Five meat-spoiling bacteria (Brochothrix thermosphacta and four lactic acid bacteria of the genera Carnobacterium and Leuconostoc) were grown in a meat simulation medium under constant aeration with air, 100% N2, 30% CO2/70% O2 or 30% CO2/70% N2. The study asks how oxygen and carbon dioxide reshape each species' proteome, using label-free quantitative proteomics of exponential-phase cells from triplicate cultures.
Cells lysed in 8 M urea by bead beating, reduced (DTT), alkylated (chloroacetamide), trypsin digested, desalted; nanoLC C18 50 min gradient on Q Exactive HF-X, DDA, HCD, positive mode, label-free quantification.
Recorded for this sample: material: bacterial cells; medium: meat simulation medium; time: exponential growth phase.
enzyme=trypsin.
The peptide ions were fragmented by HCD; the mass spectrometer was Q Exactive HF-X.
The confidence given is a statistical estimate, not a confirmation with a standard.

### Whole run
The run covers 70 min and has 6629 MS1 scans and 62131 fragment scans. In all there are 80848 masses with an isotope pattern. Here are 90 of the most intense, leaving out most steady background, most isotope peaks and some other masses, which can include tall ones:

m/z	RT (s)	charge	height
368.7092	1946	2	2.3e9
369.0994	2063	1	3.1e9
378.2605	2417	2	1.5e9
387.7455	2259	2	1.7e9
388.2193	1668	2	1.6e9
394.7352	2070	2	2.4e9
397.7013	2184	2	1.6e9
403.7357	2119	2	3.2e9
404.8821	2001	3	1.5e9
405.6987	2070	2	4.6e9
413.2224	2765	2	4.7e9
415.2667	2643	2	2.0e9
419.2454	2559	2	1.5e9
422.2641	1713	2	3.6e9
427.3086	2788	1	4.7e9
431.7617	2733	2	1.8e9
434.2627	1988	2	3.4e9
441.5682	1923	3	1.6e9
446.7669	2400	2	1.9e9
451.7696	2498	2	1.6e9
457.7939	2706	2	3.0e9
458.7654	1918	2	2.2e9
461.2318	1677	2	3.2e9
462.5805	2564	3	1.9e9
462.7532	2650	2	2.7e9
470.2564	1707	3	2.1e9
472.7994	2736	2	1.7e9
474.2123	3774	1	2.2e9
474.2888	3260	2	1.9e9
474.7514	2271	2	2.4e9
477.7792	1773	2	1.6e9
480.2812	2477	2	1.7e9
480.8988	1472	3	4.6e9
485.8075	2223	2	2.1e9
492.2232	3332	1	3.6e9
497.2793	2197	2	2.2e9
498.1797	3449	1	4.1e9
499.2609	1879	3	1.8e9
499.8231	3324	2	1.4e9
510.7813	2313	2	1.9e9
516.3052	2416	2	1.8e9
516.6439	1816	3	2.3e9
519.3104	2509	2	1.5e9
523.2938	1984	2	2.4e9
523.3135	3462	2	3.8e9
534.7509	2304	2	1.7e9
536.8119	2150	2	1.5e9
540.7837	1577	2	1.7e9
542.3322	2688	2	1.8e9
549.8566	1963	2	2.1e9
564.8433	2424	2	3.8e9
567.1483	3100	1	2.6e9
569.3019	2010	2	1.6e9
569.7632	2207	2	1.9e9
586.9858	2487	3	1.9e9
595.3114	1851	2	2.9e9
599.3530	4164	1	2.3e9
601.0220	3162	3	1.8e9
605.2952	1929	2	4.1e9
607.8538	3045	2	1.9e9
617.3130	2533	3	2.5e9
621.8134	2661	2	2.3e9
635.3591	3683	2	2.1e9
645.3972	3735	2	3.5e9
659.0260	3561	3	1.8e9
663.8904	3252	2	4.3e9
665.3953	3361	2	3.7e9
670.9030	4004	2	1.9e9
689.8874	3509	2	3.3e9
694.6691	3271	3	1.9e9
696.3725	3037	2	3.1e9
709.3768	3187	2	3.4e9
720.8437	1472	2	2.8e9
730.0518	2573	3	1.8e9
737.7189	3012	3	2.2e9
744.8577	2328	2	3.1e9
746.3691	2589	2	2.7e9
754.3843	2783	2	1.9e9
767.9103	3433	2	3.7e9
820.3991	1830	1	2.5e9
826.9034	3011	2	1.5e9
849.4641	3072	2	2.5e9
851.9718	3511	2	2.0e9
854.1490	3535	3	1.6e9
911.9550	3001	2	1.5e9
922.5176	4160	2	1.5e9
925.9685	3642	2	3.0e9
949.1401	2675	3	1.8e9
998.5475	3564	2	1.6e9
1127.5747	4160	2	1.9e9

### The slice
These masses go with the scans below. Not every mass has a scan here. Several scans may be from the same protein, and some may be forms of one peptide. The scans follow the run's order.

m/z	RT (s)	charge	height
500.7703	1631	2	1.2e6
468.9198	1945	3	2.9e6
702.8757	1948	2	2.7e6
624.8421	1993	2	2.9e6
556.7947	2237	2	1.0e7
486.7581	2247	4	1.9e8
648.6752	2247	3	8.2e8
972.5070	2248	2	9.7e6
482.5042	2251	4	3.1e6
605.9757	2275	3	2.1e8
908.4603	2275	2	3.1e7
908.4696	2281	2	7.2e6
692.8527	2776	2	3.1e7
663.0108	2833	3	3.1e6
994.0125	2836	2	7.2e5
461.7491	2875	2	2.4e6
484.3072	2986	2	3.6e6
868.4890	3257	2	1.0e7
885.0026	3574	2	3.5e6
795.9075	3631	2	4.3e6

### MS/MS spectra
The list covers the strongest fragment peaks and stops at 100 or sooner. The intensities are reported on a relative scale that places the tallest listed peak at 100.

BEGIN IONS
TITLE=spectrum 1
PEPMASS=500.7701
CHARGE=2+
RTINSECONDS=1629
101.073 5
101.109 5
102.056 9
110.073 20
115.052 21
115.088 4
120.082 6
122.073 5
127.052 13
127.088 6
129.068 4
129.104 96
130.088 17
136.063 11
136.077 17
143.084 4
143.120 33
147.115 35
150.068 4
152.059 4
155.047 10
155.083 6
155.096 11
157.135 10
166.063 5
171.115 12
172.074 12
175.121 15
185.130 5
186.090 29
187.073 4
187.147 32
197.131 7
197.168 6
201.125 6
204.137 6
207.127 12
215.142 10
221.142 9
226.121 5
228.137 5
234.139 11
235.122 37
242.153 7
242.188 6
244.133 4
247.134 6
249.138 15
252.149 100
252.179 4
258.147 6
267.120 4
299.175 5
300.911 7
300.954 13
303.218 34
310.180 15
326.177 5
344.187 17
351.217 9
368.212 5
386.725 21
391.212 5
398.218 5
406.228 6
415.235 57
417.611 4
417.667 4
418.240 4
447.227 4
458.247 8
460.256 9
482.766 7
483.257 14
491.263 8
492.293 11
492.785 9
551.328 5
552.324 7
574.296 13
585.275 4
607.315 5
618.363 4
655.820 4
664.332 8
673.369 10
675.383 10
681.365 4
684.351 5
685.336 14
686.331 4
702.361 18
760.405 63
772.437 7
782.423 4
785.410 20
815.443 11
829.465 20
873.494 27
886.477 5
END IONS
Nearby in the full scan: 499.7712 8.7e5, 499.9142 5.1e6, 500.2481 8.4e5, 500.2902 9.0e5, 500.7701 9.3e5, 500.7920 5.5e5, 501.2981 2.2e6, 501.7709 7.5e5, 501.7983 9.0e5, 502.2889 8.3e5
Match: (carb)-AALQNNAQK
Assignment confidence: 0.40
Also possible: anything else, probability 0.60
From: Small ribosomal subunit protein bS20 (rpsT, A0AAW9KB05), if the peptide is right
Peak annotations:
imm(Q)	101.073
imm(K)	101.109
b1	115.052
y1-18	129.104
y1-17	130.088
y1	147.115
b2	186.090
y2-17	258.147
b3	299.175
y4	460.256
y5	574.296
y6-17	685.336
y6	702.361
y7	815.443
y8	886.477

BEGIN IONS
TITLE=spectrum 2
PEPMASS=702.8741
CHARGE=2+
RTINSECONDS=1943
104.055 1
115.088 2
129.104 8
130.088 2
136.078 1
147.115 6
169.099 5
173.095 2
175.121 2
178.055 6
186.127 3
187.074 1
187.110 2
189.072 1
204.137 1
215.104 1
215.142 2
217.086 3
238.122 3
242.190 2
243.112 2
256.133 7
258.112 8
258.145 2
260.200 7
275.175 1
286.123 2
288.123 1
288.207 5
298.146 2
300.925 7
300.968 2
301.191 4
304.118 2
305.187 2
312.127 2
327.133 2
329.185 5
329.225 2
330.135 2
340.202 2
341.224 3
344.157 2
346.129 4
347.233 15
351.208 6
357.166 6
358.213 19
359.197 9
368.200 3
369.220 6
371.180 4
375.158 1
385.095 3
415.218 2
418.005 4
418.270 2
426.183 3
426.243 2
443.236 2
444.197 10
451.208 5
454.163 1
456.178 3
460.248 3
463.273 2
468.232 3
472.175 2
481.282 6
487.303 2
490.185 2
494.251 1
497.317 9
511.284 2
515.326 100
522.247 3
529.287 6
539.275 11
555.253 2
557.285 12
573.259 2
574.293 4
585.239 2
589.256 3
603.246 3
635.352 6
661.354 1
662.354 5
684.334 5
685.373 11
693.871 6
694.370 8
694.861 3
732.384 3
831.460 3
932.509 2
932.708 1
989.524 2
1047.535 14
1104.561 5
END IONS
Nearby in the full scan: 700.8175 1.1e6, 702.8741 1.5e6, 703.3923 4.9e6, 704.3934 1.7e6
Match: RAQTGFAVTDGPGK
Assignment confidence: 0.99
Also possible: none
From: Putative 3-methyladenine DNA glycosylase (RAK27_05060, A0AAW9JWZ4)
Peak annotations:
y1-18	129.104
y1-17	130.088
y1	147.115
y2-18	186.127
y2-17	187.110
y2	204.137
y3	301.191
y4-18	340.202
y4	358.213
y6	574.293
b6	661.354
precursor-18^2	693.871
precursor-17^2	694.370
b7	732.384
b8	831.460
b9	932.509
b10	1047.535
b11	1104.561

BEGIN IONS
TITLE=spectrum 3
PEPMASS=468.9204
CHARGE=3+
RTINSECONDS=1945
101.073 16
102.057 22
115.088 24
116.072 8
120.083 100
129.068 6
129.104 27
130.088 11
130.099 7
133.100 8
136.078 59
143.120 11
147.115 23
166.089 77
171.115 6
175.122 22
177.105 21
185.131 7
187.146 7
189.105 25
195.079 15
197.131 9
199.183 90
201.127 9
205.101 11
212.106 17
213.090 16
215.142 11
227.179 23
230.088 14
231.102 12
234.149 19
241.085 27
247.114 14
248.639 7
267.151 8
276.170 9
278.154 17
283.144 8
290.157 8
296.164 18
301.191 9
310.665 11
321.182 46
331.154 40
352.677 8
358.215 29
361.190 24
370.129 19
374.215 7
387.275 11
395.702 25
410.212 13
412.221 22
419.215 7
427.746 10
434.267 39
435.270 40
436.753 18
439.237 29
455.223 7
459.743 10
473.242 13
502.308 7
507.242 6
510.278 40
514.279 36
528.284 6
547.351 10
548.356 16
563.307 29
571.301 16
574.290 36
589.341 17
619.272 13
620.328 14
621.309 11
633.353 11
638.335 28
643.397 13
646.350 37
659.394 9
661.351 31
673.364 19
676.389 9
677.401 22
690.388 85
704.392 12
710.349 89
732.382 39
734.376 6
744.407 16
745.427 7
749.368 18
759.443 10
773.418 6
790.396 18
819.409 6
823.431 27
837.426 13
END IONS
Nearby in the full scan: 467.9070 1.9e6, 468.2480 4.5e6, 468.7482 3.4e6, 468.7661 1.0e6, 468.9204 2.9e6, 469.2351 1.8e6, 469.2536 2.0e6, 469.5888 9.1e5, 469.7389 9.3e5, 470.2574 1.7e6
Same neutral mass as scan 2, in a different charge state and at about the same time. Recurring here: that scan's b6, b7, y1, y3, y4 and y6.
Match: RAQTGFAVTDGPGK
Assignment confidence: 0.99
Also possible: none
From: Putative 3-methyladenine DNA glycosylase (RAK27_05060, A0AAW9JWZ4)
Peak annotations:
imm(Q)	101.073
imm(F)	120.083
y1-18	129.104
y1-17	130.088
y1	147.115
b5-18^2	248.639
y3	301.191
y4	358.215
y5	473.242
b5	514.279
y6	574.290
b13-17^2	621.309
a6	633.353
b6	661.351
y7	673.364
a7	704.392
b7	732.382

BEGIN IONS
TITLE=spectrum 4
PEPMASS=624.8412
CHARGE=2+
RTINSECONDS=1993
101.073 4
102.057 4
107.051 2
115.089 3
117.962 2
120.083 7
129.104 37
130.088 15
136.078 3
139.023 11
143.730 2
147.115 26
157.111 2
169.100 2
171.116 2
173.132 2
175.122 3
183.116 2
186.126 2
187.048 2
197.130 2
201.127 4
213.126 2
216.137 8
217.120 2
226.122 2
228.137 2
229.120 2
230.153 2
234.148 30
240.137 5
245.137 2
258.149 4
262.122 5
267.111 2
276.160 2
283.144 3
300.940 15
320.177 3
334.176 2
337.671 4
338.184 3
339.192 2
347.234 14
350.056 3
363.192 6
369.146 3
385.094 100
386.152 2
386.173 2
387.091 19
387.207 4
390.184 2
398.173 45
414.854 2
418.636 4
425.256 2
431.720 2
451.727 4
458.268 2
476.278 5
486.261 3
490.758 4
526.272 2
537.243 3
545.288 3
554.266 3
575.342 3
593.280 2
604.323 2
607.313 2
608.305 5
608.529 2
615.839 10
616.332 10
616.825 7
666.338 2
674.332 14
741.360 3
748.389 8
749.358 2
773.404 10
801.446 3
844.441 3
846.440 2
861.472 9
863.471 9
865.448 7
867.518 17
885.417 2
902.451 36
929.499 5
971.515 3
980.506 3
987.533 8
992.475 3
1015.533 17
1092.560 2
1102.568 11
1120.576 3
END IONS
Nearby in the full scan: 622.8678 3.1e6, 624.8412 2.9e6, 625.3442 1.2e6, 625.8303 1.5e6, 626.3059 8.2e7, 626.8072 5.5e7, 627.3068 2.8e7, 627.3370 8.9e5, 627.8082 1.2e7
Match: RYPQEVELSK
Assignment confidence: 0.99
Also possible: none
From: Putative 3-methyladenine DNA glycosylase (RAK27_05060, A0AAW9JWZ4)
Peak annotations:
imm(Q)	101.073
imm(E)	102.057
y1-18	129.104
y1-17	130.088
imm(Y)	136.078
y1	147.115
y2-18	216.137
y2-17	217.120
y2	234.148
b2	320.177
b5^2	337.671
y3	347.234
b6^2	387.207
b7^2	451.727
y4-18	458.268
y4	476.278
b4	545.288
y5	575.342
precursor-18^2	615.839
precursor-17^2	616.332
b5	674.332
b6	773.404
b7-17	885.417
b7	902.451
y8	929.499
a8	987.533
b8	1015.533
y9	1092.560
b9	1102.568

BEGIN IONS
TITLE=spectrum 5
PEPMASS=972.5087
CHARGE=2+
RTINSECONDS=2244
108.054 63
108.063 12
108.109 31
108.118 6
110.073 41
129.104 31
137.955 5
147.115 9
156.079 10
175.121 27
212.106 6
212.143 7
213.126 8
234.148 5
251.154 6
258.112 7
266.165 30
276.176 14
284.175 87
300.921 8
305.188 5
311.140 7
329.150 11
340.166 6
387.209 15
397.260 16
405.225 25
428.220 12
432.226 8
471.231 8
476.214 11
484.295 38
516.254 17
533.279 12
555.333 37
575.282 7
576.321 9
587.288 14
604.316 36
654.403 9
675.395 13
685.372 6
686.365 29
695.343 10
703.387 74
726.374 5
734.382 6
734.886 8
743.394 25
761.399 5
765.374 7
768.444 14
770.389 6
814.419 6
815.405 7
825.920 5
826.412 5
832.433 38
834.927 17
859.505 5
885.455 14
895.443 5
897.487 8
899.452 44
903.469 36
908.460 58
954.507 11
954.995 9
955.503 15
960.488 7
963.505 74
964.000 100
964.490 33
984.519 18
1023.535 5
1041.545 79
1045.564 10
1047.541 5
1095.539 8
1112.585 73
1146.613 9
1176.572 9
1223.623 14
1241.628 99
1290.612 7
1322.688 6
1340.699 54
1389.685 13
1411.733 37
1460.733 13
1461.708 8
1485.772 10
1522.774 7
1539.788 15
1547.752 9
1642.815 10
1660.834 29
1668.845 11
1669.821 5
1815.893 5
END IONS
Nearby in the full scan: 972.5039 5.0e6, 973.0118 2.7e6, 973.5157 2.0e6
Match: KFEQAVEAGSENVASLHK
Assignment confidence: 0.99
Also possible: none
From: Small ribosomal subunit protein bS20 (rpsT, A0AAW9KB05)
Peak annotations:
imm(H)	110.073
y1-18	129.104
y1	147.115
int LH	251.154
int EQ	258.112
y2-18	266.165
b2	276.176
y2	284.175
int EQA-18	311.140
int EQA	329.150
b3-18	387.209
y3	397.260
int EQAV	428.220
y4	484.295
b4-17	516.254
b4	533.279
y5	555.333
a5	576.321
b5-17	587.288
b5	604.316
y6	654.403
a6	675.395
b6-18	685.372
b6-17	686.365
b13^2	695.343
b6	703.387
y15-18^2	761.399
b15-18^2	765.374
y7	768.444
b7-18	814.419
b7-17	815.405
y16-18^2	825.920
y16-17^2	826.412
b7	832.433
y16^2	834.927
b8-18	885.455
y8	897.487
b17^2	899.452
b8	903.469
y17^2	908.460
b9	960.488
precursor-18^2	963.505
precursor-17^2	964.000
y9	984.519
y10-18	1023.535
y10	1041.545
y11	1112.585
b11	1176.572
y12-18	1223.623
y12	1241.628
b12	1290.612
y13-18	1322.688
y13	1340.699
b13	1389.685
y14	1411.733
b14	1460.733
y15-17	1522.774
y15	1539.788
b15	1547.752
b16-18	1642.815
b16	1660.834
y16	1668.845
y17	1815.893

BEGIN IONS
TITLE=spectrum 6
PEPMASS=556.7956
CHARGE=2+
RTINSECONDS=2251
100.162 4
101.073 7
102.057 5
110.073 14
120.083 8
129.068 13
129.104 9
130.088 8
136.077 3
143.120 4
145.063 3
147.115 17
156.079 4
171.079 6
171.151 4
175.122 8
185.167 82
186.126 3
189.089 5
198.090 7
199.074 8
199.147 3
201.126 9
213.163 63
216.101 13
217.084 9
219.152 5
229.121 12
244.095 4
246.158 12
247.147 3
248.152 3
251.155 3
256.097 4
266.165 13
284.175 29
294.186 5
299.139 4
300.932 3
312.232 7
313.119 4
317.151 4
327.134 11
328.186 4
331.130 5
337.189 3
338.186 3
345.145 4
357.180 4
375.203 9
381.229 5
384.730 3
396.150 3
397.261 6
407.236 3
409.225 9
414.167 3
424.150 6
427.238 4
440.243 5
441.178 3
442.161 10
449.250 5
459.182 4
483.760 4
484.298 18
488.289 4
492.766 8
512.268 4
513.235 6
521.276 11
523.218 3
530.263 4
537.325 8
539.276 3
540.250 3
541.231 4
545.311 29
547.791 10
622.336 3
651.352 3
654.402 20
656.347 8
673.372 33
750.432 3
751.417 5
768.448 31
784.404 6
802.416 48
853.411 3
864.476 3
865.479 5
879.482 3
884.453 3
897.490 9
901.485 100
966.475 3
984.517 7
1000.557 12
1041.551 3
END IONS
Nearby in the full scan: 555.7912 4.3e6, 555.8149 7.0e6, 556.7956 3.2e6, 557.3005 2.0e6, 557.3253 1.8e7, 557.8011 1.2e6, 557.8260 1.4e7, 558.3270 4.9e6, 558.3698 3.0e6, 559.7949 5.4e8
Relative to scan 5, the neutral mass is about 831.43 Da lighter. Recurring here: that scan's y2, y3, y4, y6, y7, y8, y9 and y10. Shifted by that mass: scan 5's b9 to 129.068 (b2 here), b11 to 345.145 (b4 here).
Match: AGSENVASLHK
Assignment confidence: 0.99
Also possible: none
From: Small ribosomal subunit protein bS20 (rpsT, A0AAW9KB05)
Peak annotations:
a2	101.073
imm(E)	102.057
imm(H)	110.073
b2	129.068
y1-18	129.104
y1-17	130.088
y1	147.115
b3-18	198.090
b3	216.101
y2-18	266.165
y2	284.175
int SEN-18	313.119
a4	317.151
b4-18	327.134
int SEN	331.130
int SLH	338.186
b4	345.145
y7^2	384.730
y3	397.261
int ASLH	409.225
y8-18^2	440.243
b5-18	441.178
b5-17	442.161
y8^2	449.250
y9-18^2	483.760
y4	484.298
y9^2	492.766
y10-18^2	512.268
y10^2	521.276
y5-18	537.325
b6-18	540.250
b6-17	541.231
precursor-18^2	547.791
y6	654.402
y7-18	750.432
y7-17	751.417
y7	768.448
y8-18	879.482
y8	897.490
b10	966.475
y9	984.517
y10	1041.551

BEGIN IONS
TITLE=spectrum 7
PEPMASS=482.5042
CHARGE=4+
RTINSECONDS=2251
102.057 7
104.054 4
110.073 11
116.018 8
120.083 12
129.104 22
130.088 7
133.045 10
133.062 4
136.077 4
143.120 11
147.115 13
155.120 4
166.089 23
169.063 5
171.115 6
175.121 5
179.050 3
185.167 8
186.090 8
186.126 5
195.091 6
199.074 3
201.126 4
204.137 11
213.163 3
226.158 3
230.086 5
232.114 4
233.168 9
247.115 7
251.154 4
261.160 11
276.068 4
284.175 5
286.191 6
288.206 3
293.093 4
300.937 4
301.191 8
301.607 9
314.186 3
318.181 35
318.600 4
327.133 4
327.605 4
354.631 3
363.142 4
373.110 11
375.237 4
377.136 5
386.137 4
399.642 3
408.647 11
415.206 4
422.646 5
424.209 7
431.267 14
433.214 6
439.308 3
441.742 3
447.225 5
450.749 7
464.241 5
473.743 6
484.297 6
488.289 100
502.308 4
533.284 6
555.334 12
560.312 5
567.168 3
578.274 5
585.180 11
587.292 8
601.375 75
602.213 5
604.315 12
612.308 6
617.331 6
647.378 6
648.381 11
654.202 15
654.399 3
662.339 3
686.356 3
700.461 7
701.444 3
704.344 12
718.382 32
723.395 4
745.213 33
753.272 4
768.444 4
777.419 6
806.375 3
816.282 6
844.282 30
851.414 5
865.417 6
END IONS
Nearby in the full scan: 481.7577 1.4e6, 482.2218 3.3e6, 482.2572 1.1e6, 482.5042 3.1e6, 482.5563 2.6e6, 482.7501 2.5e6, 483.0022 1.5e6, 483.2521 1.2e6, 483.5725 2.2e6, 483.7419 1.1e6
Match: unidentified

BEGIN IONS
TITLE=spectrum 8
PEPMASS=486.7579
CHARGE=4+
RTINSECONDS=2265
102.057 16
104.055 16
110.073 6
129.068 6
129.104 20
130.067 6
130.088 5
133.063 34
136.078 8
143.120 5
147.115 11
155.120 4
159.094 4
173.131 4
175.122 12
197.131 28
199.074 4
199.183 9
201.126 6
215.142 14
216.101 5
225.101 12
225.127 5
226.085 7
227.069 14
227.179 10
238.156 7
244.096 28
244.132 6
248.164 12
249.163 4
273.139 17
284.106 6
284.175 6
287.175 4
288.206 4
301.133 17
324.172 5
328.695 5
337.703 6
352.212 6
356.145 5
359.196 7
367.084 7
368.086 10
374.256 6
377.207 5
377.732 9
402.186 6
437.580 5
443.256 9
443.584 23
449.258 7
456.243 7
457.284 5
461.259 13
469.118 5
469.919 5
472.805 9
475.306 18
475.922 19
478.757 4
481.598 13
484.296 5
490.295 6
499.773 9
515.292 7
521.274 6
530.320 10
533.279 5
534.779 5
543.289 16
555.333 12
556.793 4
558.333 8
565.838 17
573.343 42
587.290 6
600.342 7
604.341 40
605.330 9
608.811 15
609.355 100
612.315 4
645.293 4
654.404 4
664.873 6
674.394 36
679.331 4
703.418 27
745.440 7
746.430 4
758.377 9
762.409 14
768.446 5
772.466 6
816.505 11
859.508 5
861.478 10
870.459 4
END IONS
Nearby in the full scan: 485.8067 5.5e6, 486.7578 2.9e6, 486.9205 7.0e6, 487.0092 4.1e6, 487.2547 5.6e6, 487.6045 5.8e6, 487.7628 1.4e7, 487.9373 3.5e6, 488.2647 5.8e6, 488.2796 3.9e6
The same neutral mass as scan 5, in a different charge state and at about the same time. The peaks in common include that scan's b4, y1, y2, y4, y5, y6 and y7.
Match: KFEQAVEAGSENVASLHK
Assignment confidence: 0.90
Also possible: none
From: Small ribosomal subunit protein bS20 (rpsT, A0AAW9KB05)
Peak annotations:
imm(E)	102.057
imm(H)	110.073
y1-18	129.104
y1-17	130.088
y1	147.115
y2	284.175
y4	484.296
y10^2	521.274
b4	533.279
y5	555.333
y11^2	556.793
b5-17	587.290
y12-18^2	612.315
y6	654.404
y7	768.446

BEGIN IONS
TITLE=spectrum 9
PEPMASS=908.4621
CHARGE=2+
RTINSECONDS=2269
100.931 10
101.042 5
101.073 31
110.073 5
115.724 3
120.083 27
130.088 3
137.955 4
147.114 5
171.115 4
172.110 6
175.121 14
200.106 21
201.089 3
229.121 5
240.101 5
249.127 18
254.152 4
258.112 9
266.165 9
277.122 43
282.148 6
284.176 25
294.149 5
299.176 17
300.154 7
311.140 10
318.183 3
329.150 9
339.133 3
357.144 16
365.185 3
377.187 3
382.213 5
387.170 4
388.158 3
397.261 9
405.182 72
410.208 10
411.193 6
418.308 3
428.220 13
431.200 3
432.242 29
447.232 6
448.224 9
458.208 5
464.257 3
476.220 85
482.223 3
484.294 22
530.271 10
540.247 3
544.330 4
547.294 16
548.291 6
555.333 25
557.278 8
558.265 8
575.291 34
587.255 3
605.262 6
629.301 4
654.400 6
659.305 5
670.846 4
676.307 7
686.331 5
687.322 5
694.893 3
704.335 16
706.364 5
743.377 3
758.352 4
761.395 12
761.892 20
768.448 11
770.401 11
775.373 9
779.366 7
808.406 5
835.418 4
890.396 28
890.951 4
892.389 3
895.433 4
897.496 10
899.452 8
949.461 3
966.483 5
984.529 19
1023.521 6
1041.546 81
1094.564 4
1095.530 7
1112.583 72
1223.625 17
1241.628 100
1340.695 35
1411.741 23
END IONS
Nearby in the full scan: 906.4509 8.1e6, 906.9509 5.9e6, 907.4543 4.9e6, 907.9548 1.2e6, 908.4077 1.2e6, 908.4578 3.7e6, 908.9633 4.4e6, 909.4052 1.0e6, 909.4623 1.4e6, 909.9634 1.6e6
Relative to scan 8, the neutral mass is about 128.09 Da lighter. Recurring here: scan 8's y1, y2, y4, y5, y6 and y7. Shifted by that mass: scan 8's b4 to 405.182 (b3 here).
Match: FEQAVEAGSENVASLHK
Assignment confidence: 0.99
Also possible: none
From: Small ribosomal subunit protein bS20 (rpsT, A0AAW9KB05)
Peak annotations:
imm(Q)	101.073
imm(H)	110.073
imm(F)	120.083
y1-17	130.088
y1	147.114
int AV	171.115
int QA-28	172.110
int QA	200.106
int EA	201.089
int VE	229.121
int EQ-18	240.101
a2	249.127
int EQ	258.112
y2-18	266.165
b2	277.122
y2	284.176
int QAV	299.176
int EQA-18	311.140
int EQA	329.150
a3	377.187
b3-18	387.170
b3-17	388.158
y3	397.261
b3	405.182
int EQAV	428.220
a4	448.224
b4-18	458.208
b4	476.220
y4	484.294
a5	547.294
y5	555.333
b5-18	557.278
b5-17	558.265
b5	575.291
y6	654.400
y13^2	670.846
b6	704.335
b7-17	758.352
y15-18^2	761.395
y15-17^2	761.892
y7	768.448
y15^2	770.401
b7	775.373
y8	897.496
precursor-18^2	899.452
y9	984.529
y10	1041.546
y11-18	1094.564
y11	1112.583
y12-18	1223.625
y12	1241.628
y13	1340.695
y14	1411.741

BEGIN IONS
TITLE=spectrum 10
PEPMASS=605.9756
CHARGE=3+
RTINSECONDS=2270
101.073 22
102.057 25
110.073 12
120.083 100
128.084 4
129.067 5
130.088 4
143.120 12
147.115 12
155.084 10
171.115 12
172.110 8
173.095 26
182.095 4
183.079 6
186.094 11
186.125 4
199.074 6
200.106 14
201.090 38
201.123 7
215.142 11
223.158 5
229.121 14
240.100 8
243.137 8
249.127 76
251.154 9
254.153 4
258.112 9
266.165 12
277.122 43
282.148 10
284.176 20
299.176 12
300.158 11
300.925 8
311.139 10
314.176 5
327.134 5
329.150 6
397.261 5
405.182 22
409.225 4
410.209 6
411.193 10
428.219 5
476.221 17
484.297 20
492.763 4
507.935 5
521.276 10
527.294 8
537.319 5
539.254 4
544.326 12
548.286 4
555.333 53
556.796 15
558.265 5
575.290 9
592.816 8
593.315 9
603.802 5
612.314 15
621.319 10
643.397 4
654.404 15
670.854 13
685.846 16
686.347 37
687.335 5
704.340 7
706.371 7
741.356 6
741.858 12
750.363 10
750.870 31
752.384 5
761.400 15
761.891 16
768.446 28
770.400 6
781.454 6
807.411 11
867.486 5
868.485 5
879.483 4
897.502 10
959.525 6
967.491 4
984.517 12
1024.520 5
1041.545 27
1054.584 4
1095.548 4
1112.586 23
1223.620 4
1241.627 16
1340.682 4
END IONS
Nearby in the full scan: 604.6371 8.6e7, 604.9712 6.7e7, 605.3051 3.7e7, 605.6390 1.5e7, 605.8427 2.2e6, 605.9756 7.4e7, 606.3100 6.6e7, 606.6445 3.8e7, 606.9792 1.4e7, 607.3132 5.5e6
The same neutral mass as scan 9, in a different charge state and at about the same time. Recurring here: scan 9's y6, y7, y9, y10, y11, y12, y13^2 and y15^2.
Match: FEQAVEAGSENVASLHK
Assignment confidence: 0.99
Also possible: none
From: Small ribosomal subunit protein bS20 (rpsT, A0AAW9KB05)
Peak annotations:
imm(Q)	101.073
imm(E)	102.057
imm(H)	110.073
imm(F)	120.083
int AG	129.067
y1-17	130.088
int AV-28	143.120
y1	147.115
int AV	171.115
int QA-28	172.110
int EA-28	173.095
int EA-18	183.079
int QA	200.106
int EA	201.090
int LH-28	223.158
int VE	229.121
int EQ-18	240.100
a2	249.127
int LH	251.154
int EQ	258.112
y2-18	266.165
b2	277.122
int AVE-18	282.148
y2	284.176
int QAV	299.176
int AVE	300.158
int EQA-18	311.139
int EQA	329.150
y3	397.261
b3	405.182
int ASLH	409.225
int EQAV	428.219
b4	476.221
y4	484.297
y9^2	492.763
y10^2	521.276
y5-18	537.319
y11-17^2	548.286
y5	555.333
y11^2	556.796
b5-17	558.265
b5	575.290
y12-18^2	612.314
y12^2	621.319
y6	654.404
y13^2	670.854
b6	704.340
y14^2	706.371
y15-18^2	761.400
y15-17^2	761.891
y7	768.446
y15^2	770.400
y8-18	879.483
y9-17	967.491
y9	984.517
y10-17	1024.520
y10	1041.545
y11-17	1095.548
y11	1112.586
y12-18	1223.620
y12	1241.627

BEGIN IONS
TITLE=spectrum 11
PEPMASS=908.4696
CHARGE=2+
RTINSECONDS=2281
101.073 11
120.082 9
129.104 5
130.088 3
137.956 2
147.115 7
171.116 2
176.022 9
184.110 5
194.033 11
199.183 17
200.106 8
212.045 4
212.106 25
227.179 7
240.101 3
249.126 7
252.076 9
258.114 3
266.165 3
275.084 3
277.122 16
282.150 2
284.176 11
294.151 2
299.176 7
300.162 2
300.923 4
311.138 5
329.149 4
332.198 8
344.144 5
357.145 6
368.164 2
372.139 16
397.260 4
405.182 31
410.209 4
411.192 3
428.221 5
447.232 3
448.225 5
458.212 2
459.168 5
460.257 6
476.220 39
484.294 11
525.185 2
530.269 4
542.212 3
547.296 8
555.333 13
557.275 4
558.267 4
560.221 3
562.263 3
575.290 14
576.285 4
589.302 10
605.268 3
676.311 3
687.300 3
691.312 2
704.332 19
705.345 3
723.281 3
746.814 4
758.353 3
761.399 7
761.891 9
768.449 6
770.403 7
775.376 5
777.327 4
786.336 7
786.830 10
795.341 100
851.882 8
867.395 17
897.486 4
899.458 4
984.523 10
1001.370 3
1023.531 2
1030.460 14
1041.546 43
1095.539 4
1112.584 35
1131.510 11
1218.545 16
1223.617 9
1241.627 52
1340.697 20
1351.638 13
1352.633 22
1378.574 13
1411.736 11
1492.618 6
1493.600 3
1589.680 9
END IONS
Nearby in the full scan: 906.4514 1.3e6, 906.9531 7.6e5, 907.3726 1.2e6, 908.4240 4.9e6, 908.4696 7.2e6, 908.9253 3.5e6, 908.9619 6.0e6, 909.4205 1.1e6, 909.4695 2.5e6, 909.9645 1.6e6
The same precursor as scan 9 and at about the same time. Recurring here: scan 9's y8, y9, y10, y11, y12, y13, y14 and y15^2.
Match: FEQAVEAGSENVASLHK
Assignment confidence: 0.90
Also possible: none
From: Small ribosomal subunit protein bS20 (rpsT, A0AAW9KB05)
Peak annotations:
imm(Q)	101.073
imm(F)	120.082
y1-18	129.104
y1-17	130.088
y1	147.115
int AV	171.116
int QA	200.106
int EQ-18	240.101
a2	249.126
int EQ	258.114
y2-18	266.165
b2	277.122
int AVE-18	282.150
y2	284.176
int QAV	299.176
int AVE	300.162
int EQA-18	311.138
int EQA	329.149
y3	397.260
b3	405.182
int EQAV	428.221
a4	448.225
b4-18	458.212
b4	476.220
y4	484.294
a5	547.296
y5	555.333
b5-18	557.275
b5-17	558.267
b5	575.290
b6	704.332
y15-18^2	761.399
y15-17^2	761.891
y7	768.449
y15^2	770.403
b7	775.376
y8	897.486
precursor-18^2	899.458
y9	984.523
y10-18	1023.531
b10-18	1030.460
y10	1041.546
y11	1112.584
y12-18	1223.617
y12	1241.627
y13	1340.697
y14	1411.736
Looks chimeric with: ILPNC(cam)STYYDEQGQK (2+, m/z 908.42): b2 227.179, y3 332.198, y4 460.257, y5 589.302, y7 867.395, y9 1131.510, y10 1218.545, y11 1378.574, y12 1492.618, y13 1589.680

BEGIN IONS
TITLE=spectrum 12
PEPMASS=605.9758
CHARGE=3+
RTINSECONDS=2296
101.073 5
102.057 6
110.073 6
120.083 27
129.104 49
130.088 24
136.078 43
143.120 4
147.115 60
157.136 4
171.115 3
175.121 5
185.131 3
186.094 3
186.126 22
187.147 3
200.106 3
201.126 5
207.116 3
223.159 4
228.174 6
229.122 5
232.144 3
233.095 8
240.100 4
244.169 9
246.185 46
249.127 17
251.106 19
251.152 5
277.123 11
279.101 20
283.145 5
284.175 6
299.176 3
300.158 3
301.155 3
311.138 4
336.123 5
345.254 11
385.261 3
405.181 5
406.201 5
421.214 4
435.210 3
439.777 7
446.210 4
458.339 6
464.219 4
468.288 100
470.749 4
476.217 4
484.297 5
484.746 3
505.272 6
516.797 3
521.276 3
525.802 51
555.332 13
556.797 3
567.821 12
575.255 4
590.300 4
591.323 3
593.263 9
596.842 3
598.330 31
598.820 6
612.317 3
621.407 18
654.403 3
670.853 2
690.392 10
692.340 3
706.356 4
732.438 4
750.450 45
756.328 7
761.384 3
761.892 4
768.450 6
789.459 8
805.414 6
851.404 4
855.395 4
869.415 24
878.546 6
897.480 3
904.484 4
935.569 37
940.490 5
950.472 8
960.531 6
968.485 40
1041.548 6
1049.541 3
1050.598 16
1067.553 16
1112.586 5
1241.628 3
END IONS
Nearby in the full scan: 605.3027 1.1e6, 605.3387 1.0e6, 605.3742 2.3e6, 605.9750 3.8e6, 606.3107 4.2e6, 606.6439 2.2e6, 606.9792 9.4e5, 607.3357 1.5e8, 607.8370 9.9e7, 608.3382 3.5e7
Same precursor as scan 10 and at about the same time. Shared peaks include scan 10's y6, y7, y10, y10^2, y11, y11^2, y12 and y13^2.
Match: FEQAVEAGSENVASLHK
Assignment confidence: 0.99
Also possible: none
From: Small ribosomal subunit protein bS20 (rpsT, A0AAW9KB05)
Peak annotations:
imm(Q)	101.073
imm(E)	102.057
imm(H)	110.073
imm(F)	120.083
y1-18	129.104
y1-17	130.088
y1	147.115
a2	249.127
b2	277.123
y2	284.175
int QAV	299.176
int AVE	300.158
b3	405.181
b4	476.217
y4	484.297
y10^2	521.276
y5	555.332
y11^2	556.797
y12-18^2	612.317
y6	654.403
y13^2	670.853
y15-17^2	761.892
y7	768.450
y8	897.480
y10	1041.548
y11	1112.586
y12	1241.628

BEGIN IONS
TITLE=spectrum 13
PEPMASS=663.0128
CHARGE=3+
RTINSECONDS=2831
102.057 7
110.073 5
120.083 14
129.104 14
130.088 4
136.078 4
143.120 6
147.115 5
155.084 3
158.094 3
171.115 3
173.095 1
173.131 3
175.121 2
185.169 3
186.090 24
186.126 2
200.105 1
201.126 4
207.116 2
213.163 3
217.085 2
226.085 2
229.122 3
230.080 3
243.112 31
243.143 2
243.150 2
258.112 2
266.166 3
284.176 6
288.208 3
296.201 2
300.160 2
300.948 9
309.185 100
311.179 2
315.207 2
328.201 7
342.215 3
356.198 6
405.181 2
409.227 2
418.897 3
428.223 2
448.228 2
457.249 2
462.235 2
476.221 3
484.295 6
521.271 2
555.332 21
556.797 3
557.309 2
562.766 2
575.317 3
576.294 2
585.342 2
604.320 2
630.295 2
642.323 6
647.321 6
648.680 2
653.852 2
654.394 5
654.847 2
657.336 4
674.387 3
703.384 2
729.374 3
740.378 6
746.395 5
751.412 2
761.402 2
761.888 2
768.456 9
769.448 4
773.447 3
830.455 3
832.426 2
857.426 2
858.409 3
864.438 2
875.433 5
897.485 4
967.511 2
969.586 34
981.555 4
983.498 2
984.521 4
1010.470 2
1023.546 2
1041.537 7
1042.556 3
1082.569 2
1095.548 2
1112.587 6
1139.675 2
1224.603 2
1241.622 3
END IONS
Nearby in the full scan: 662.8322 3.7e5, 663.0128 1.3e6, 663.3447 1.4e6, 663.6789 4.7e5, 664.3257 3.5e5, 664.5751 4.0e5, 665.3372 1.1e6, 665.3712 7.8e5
Compared with scan 5, this peptide measures about 43.01 Da heavier. Recurring here: scan 5's y5, y6, y7, y8, y9, y10, y11 and y12. Shifted by that mass: scan 5's b4 to 576.294, b5 to 647.321, b6 to 746.395, b7 to 875.433.
Match: (carb)-KFEQAVEAGSENVASLHK
Assignment confidence: 0.85
Also possible: anything else, probability 0.15
From: Small ribosomal subunit protein bS20 (rpsT, A0AAW9KB05)
Peak annotations:
imm(E)	102.057
imm(H)	110.073
imm(F)	120.083
y1-18	129.104
y1-17	130.088
y1	147.115
int EAG	258.112
y2-18	266.166
y2	284.176
int AVE	300.160
int FEQ	405.181
int ASLH	409.227
b3	448.228
int FEQA	476.221
y4	484.295
y10^2	521.271
y5	555.332
y11^2	556.797
b4	576.294
b5-17	630.295
b5	647.321
y6	654.394
precursor-17^3	657.336
b6-17	729.374
b6	746.395
y7-17	751.412
y15-18^2	761.402
y15-17^2	761.888
y7	768.456
b7-18	857.426
b7-17	858.409
b7	875.433
y8	897.485
y9-17	967.511
y9	984.521
y10-18	1023.546
y10	1041.537
y11-17	1095.548
y11	1112.587
y12-17	1224.603
y12	1241.622

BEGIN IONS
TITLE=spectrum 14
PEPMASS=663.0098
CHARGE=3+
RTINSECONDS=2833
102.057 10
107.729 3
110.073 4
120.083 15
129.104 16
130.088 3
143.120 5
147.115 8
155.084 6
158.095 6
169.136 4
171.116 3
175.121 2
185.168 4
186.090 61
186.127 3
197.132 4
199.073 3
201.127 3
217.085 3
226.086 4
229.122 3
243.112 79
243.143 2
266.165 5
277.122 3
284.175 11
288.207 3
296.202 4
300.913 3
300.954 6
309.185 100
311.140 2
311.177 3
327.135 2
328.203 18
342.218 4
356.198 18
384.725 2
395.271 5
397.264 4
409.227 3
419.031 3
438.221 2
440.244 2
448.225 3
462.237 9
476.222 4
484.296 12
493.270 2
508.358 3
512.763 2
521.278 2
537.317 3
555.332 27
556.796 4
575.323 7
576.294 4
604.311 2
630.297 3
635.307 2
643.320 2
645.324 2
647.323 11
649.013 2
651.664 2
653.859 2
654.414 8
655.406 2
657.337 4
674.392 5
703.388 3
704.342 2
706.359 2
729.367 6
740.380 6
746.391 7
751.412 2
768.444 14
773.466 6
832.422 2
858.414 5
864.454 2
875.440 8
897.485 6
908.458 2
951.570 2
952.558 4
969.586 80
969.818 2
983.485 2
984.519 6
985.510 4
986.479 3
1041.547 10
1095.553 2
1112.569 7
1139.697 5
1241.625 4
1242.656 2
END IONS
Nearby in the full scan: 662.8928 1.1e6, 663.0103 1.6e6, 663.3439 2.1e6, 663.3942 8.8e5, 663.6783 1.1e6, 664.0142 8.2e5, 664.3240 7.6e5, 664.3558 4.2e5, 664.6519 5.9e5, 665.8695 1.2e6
Same precursor as scan 13 and at about the same time. Recurring here: scan 13's y7, y8, y9, y10, y10^2, y11, y11^2 and y12.
Match: (carb)-KFEQAVEAGSENVASLHK
Assignment confidence: 0.90
Also possible: none
From: Small ribosomal subunit protein bS20 (rpsT, A0AAW9KB05)
Peak annotations:
imm(E)	102.057
imm(H)	110.073
imm(F)	120.083
y1-18	129.104
y1-17	130.088
y1	147.115
y2-18	266.165
y2	284.175
y7^2	384.725
y3	397.264
int ASLH	409.227
b7^2	438.221
y8-18^2	440.244
b3	448.225
int FEQA	476.222
y4	484.296
y10-17^2	512.763
y10^2	521.278
y5-18	537.317
y5	555.332
y11^2	556.796
b5-17	630.297
b5	647.323
precursor-17^3	657.337
b6-17	729.367
b6	746.391
y7-17	751.412
y7	768.444
b7-17	858.414
b7	875.440
y8	897.485
y17^2	908.458
y9	984.519
b9-17	986.479
y10	1041.547
y11-17	1095.553
y11	1112.569
y12	1241.625

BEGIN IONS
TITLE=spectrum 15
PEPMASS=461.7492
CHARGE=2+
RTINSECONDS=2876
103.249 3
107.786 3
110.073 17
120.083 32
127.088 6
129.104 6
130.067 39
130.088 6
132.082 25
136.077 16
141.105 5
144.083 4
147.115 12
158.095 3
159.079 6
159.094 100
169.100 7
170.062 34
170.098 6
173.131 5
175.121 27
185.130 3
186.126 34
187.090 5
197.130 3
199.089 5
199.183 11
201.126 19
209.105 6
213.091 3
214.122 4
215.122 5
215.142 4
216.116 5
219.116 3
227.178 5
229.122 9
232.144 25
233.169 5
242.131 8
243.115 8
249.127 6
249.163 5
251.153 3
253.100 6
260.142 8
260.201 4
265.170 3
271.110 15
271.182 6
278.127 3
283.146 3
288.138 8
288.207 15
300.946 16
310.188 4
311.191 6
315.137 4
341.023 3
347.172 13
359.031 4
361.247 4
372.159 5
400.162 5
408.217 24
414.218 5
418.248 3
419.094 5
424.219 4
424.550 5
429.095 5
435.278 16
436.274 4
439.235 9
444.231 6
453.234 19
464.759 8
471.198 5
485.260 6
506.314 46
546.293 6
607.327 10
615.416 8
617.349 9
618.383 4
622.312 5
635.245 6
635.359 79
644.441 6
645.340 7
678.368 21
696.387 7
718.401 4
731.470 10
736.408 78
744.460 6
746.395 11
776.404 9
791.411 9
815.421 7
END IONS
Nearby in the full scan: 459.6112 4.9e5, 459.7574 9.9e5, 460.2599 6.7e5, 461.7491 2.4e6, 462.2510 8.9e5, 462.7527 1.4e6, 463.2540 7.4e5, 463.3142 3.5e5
Match: WTEAFLR
Assignment confidence: 0.99
Also possible: none
From: Putative 3-methyladenine DNA glycosylase (RAK27_05060, A0AAW9JWZ4)
Peak annotations:
imm(F)	120.083
y1-17	158.095
imm(W)	159.094
y1	175.121
a2	260.142
y2-17	271.182
b2	288.138
y2	288.207
y3-17	418.248
y3	435.278
precursor-17^2	453.234
y4	506.314
y5-18	617.349
y5	635.359
y6-18	718.401
y6	736.408

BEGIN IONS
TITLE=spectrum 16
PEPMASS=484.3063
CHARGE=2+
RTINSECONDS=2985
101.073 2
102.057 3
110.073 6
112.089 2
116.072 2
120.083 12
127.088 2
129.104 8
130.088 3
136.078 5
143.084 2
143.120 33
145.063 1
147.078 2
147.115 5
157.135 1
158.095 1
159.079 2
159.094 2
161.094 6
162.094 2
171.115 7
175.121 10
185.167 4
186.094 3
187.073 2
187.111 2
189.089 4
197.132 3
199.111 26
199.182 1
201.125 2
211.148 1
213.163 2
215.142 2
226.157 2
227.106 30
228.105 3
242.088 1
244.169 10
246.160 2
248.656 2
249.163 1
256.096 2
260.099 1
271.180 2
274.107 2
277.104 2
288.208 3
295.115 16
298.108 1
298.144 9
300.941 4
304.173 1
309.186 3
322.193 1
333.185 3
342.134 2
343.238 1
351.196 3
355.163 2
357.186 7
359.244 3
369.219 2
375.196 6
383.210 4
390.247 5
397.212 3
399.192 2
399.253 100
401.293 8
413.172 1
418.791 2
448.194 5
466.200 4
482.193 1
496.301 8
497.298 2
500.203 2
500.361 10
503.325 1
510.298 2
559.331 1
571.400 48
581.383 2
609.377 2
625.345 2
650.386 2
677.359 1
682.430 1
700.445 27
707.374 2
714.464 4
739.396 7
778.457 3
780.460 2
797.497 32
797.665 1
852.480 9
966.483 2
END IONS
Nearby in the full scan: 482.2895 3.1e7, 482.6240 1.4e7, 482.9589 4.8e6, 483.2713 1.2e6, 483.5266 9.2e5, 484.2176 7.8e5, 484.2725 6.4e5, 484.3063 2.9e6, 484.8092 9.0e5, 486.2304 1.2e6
Match: GIPEAVLIR
Assignment confidence: 0.99
Also possible: none
From: Putative 3-methyladenine DNA glycosylase (RAK27_05060, A0AAW9JWZ4)
Peak annotations:
imm(E)	102.057
imm(R-17)	112.089
a2	143.120
y1-17	158.095
b2	171.115
y1	175.121
int VL-28	185.167
int PE-28	199.111
int IP	211.148
int VL	213.163
int PE	227.106
y2-17	271.180
y2	288.208
int PEA	298.144
a4	369.219
y7-18^2	390.247
b4	397.212
y7^2	399.253
y3	401.293
y4	500.361
int PEAVL	510.298
y5	571.400
y6-18	682.430
y6	700.445
y7	797.497

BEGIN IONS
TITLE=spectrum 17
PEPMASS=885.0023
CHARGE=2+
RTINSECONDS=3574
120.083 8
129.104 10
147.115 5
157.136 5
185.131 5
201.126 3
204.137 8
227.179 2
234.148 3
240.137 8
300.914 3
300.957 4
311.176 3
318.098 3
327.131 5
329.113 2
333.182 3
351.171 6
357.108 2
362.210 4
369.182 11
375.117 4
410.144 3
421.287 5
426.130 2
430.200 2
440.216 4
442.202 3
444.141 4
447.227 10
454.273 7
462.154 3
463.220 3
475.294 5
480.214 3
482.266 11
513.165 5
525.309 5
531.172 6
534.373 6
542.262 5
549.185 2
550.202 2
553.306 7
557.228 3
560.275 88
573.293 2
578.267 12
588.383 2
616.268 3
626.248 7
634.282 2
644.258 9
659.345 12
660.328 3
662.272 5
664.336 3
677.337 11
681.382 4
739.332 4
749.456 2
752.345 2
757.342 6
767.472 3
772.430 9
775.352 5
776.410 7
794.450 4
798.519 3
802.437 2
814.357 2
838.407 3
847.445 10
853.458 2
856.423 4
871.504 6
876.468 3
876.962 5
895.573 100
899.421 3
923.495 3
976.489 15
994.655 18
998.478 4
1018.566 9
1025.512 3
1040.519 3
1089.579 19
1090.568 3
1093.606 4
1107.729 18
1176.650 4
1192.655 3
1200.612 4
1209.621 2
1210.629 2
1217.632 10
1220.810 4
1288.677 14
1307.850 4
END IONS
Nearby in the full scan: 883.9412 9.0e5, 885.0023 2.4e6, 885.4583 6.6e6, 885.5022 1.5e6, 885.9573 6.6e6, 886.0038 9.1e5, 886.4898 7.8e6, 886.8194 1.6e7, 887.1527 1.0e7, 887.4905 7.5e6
Match: SDDGSSILVPPLIISQK
Assignment confidence: 0.99
Also possible: none
From: Putative 3-methyladenine DNA glycosylase (RAK27_05060, A0AAW9JWZ4)
Peak annotations:
y1-18	129.104
y1	147.115
b3	318.098
b4-18	357.108
y3	362.210
b4	375.117
int PPLI	421.287
b5-18	444.141
b5	462.154
y4	475.294
b6-18	531.172
int PPLII	534.373
b6	549.185
y5	588.383
b7-18	644.258
b7	662.272
b8-18	757.342
b8	775.352
y7	798.519
b9-18	856.423
y8	895.573
y9	994.655
y10	1107.729
y11	1220.810
y12	1307.850
Looks chimeric with: ALFDM(ox)SAFVLVPGGDSK (2+, m/z 885.46): b2 185.131, y2 234.148, b4 447.227, y5 463.220, y6 560.275, y7 659.345, y8 772.430, y9 871.504, b9 998.478, y10 1018.566, y12 1176.650, b11 1210.629

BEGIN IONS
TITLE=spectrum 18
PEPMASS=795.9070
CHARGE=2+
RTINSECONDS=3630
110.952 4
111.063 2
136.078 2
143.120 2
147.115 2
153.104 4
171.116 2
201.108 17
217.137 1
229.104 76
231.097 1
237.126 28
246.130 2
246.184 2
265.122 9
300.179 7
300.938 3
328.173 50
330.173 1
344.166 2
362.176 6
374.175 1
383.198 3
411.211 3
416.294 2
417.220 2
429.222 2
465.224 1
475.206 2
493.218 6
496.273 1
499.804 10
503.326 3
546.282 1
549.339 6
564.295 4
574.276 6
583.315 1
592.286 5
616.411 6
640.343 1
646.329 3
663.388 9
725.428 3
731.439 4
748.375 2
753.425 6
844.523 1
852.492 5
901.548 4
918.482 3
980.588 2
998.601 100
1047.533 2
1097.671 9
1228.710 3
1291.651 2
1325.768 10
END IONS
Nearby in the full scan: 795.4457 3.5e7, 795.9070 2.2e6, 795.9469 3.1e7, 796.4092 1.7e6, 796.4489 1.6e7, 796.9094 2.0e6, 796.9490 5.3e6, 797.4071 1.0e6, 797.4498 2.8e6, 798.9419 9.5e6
Match: GIEPFEGLAIMEER
Assignment confidence: 0.90
Also possible: none
From: Putative 3-methyladenine DNA glycosylase (RAK27_05060, A0AAW9JWZ4)
Peak annotations:
a2	143.120
b2-18	153.104
b2	171.116
y11^2	646.329
y6	748.375
y8	918.482
y9	1047.533
y11	1291.651
Looks chimeric with: TYPMVPGIDLSGIVK (2+, m/z 795.45): y1 147.115, y2 246.184, b2 265.122, b3 362.176, y4 416.294, b4 493.218, y5 503.326, b5 592.286, y6 616.411, y7 731.439, y8 844.523, y9 901.548, y10 998.601, y11 1097.671, y12 1228.710, y13 1325.768

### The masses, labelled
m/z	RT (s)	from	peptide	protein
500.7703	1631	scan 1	(carb)-AALQNNAQK (only a guess)	rpsT, if the peptide is right
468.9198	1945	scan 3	RAQTGFAVTDGPGK	Putative 3-methyladenine DNA glycosylase (A0AAW9JWZ4)
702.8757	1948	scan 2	RAQTGFAVTDGPGK	Putative 3-methyladenine DNA glycosylase (A0AAW9JWZ4)
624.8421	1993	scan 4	RYPQEVELSK	Putative 3-methyladenine DNA glycosylase (A0AAW9JWZ4)
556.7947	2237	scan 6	AGSENVASLHK	rpsT
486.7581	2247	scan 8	KFEQAVEAGSENVASLHK	rpsT
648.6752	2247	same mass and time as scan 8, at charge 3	KFEQAVEAGSENVASLHK	rpsT
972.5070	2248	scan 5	KFEQAVEAGSENVASLHK	rpsT
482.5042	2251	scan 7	not assigned	-
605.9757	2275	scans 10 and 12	FEQAVEAGSENVASLHK	rpsT
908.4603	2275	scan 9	FEQAVEAGSENVASLHK	rpsT
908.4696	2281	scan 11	FEQAVEAGSENVASLHK	rpsT
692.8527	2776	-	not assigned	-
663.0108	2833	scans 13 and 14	(carb)-KFEQAVEAGSENVASLHK	rpsT
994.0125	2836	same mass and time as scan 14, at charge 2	(carb)-KFEQAVEAGSENVASLHK	rpsT
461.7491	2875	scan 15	WTEAFLR	Putative 3-methyladenine DNA glycosylase (A0AAW9JWZ4)
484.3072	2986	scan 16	GIPEAVLIR	Putative 3-methyladenine DNA glycosylase (A0AAW9JWZ4)
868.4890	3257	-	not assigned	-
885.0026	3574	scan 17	SDDGSSILVPPLIISQK	Putative 3-methyladenine DNA glycosylase (A0AAW9JWZ4)
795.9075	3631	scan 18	GIEPFEGLAIMEER	Putative 3-methyladenine DNA glycosylase (A0AAW9JWZ4)

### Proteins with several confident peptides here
- Scans 2, 3, 4, 15, 16, 17 and 18: 6 peptides of Putative 3-methyladenine DNA glycosylase (RAK27_05060, A0AAW9JWZ4). These scans cover residues 90-126, 136-152, 155-164 and 174-180 of its 204 residues.
- Scans 5, 6, 8, 9, 10, 11, 12, 13 and 14: 3 peptides of Small ribosomal subunit protein bS20 (rpsT, A0AAW9KB05). These scans cover residues 34-51 of its 84 residues. Scan 1 may belong here too.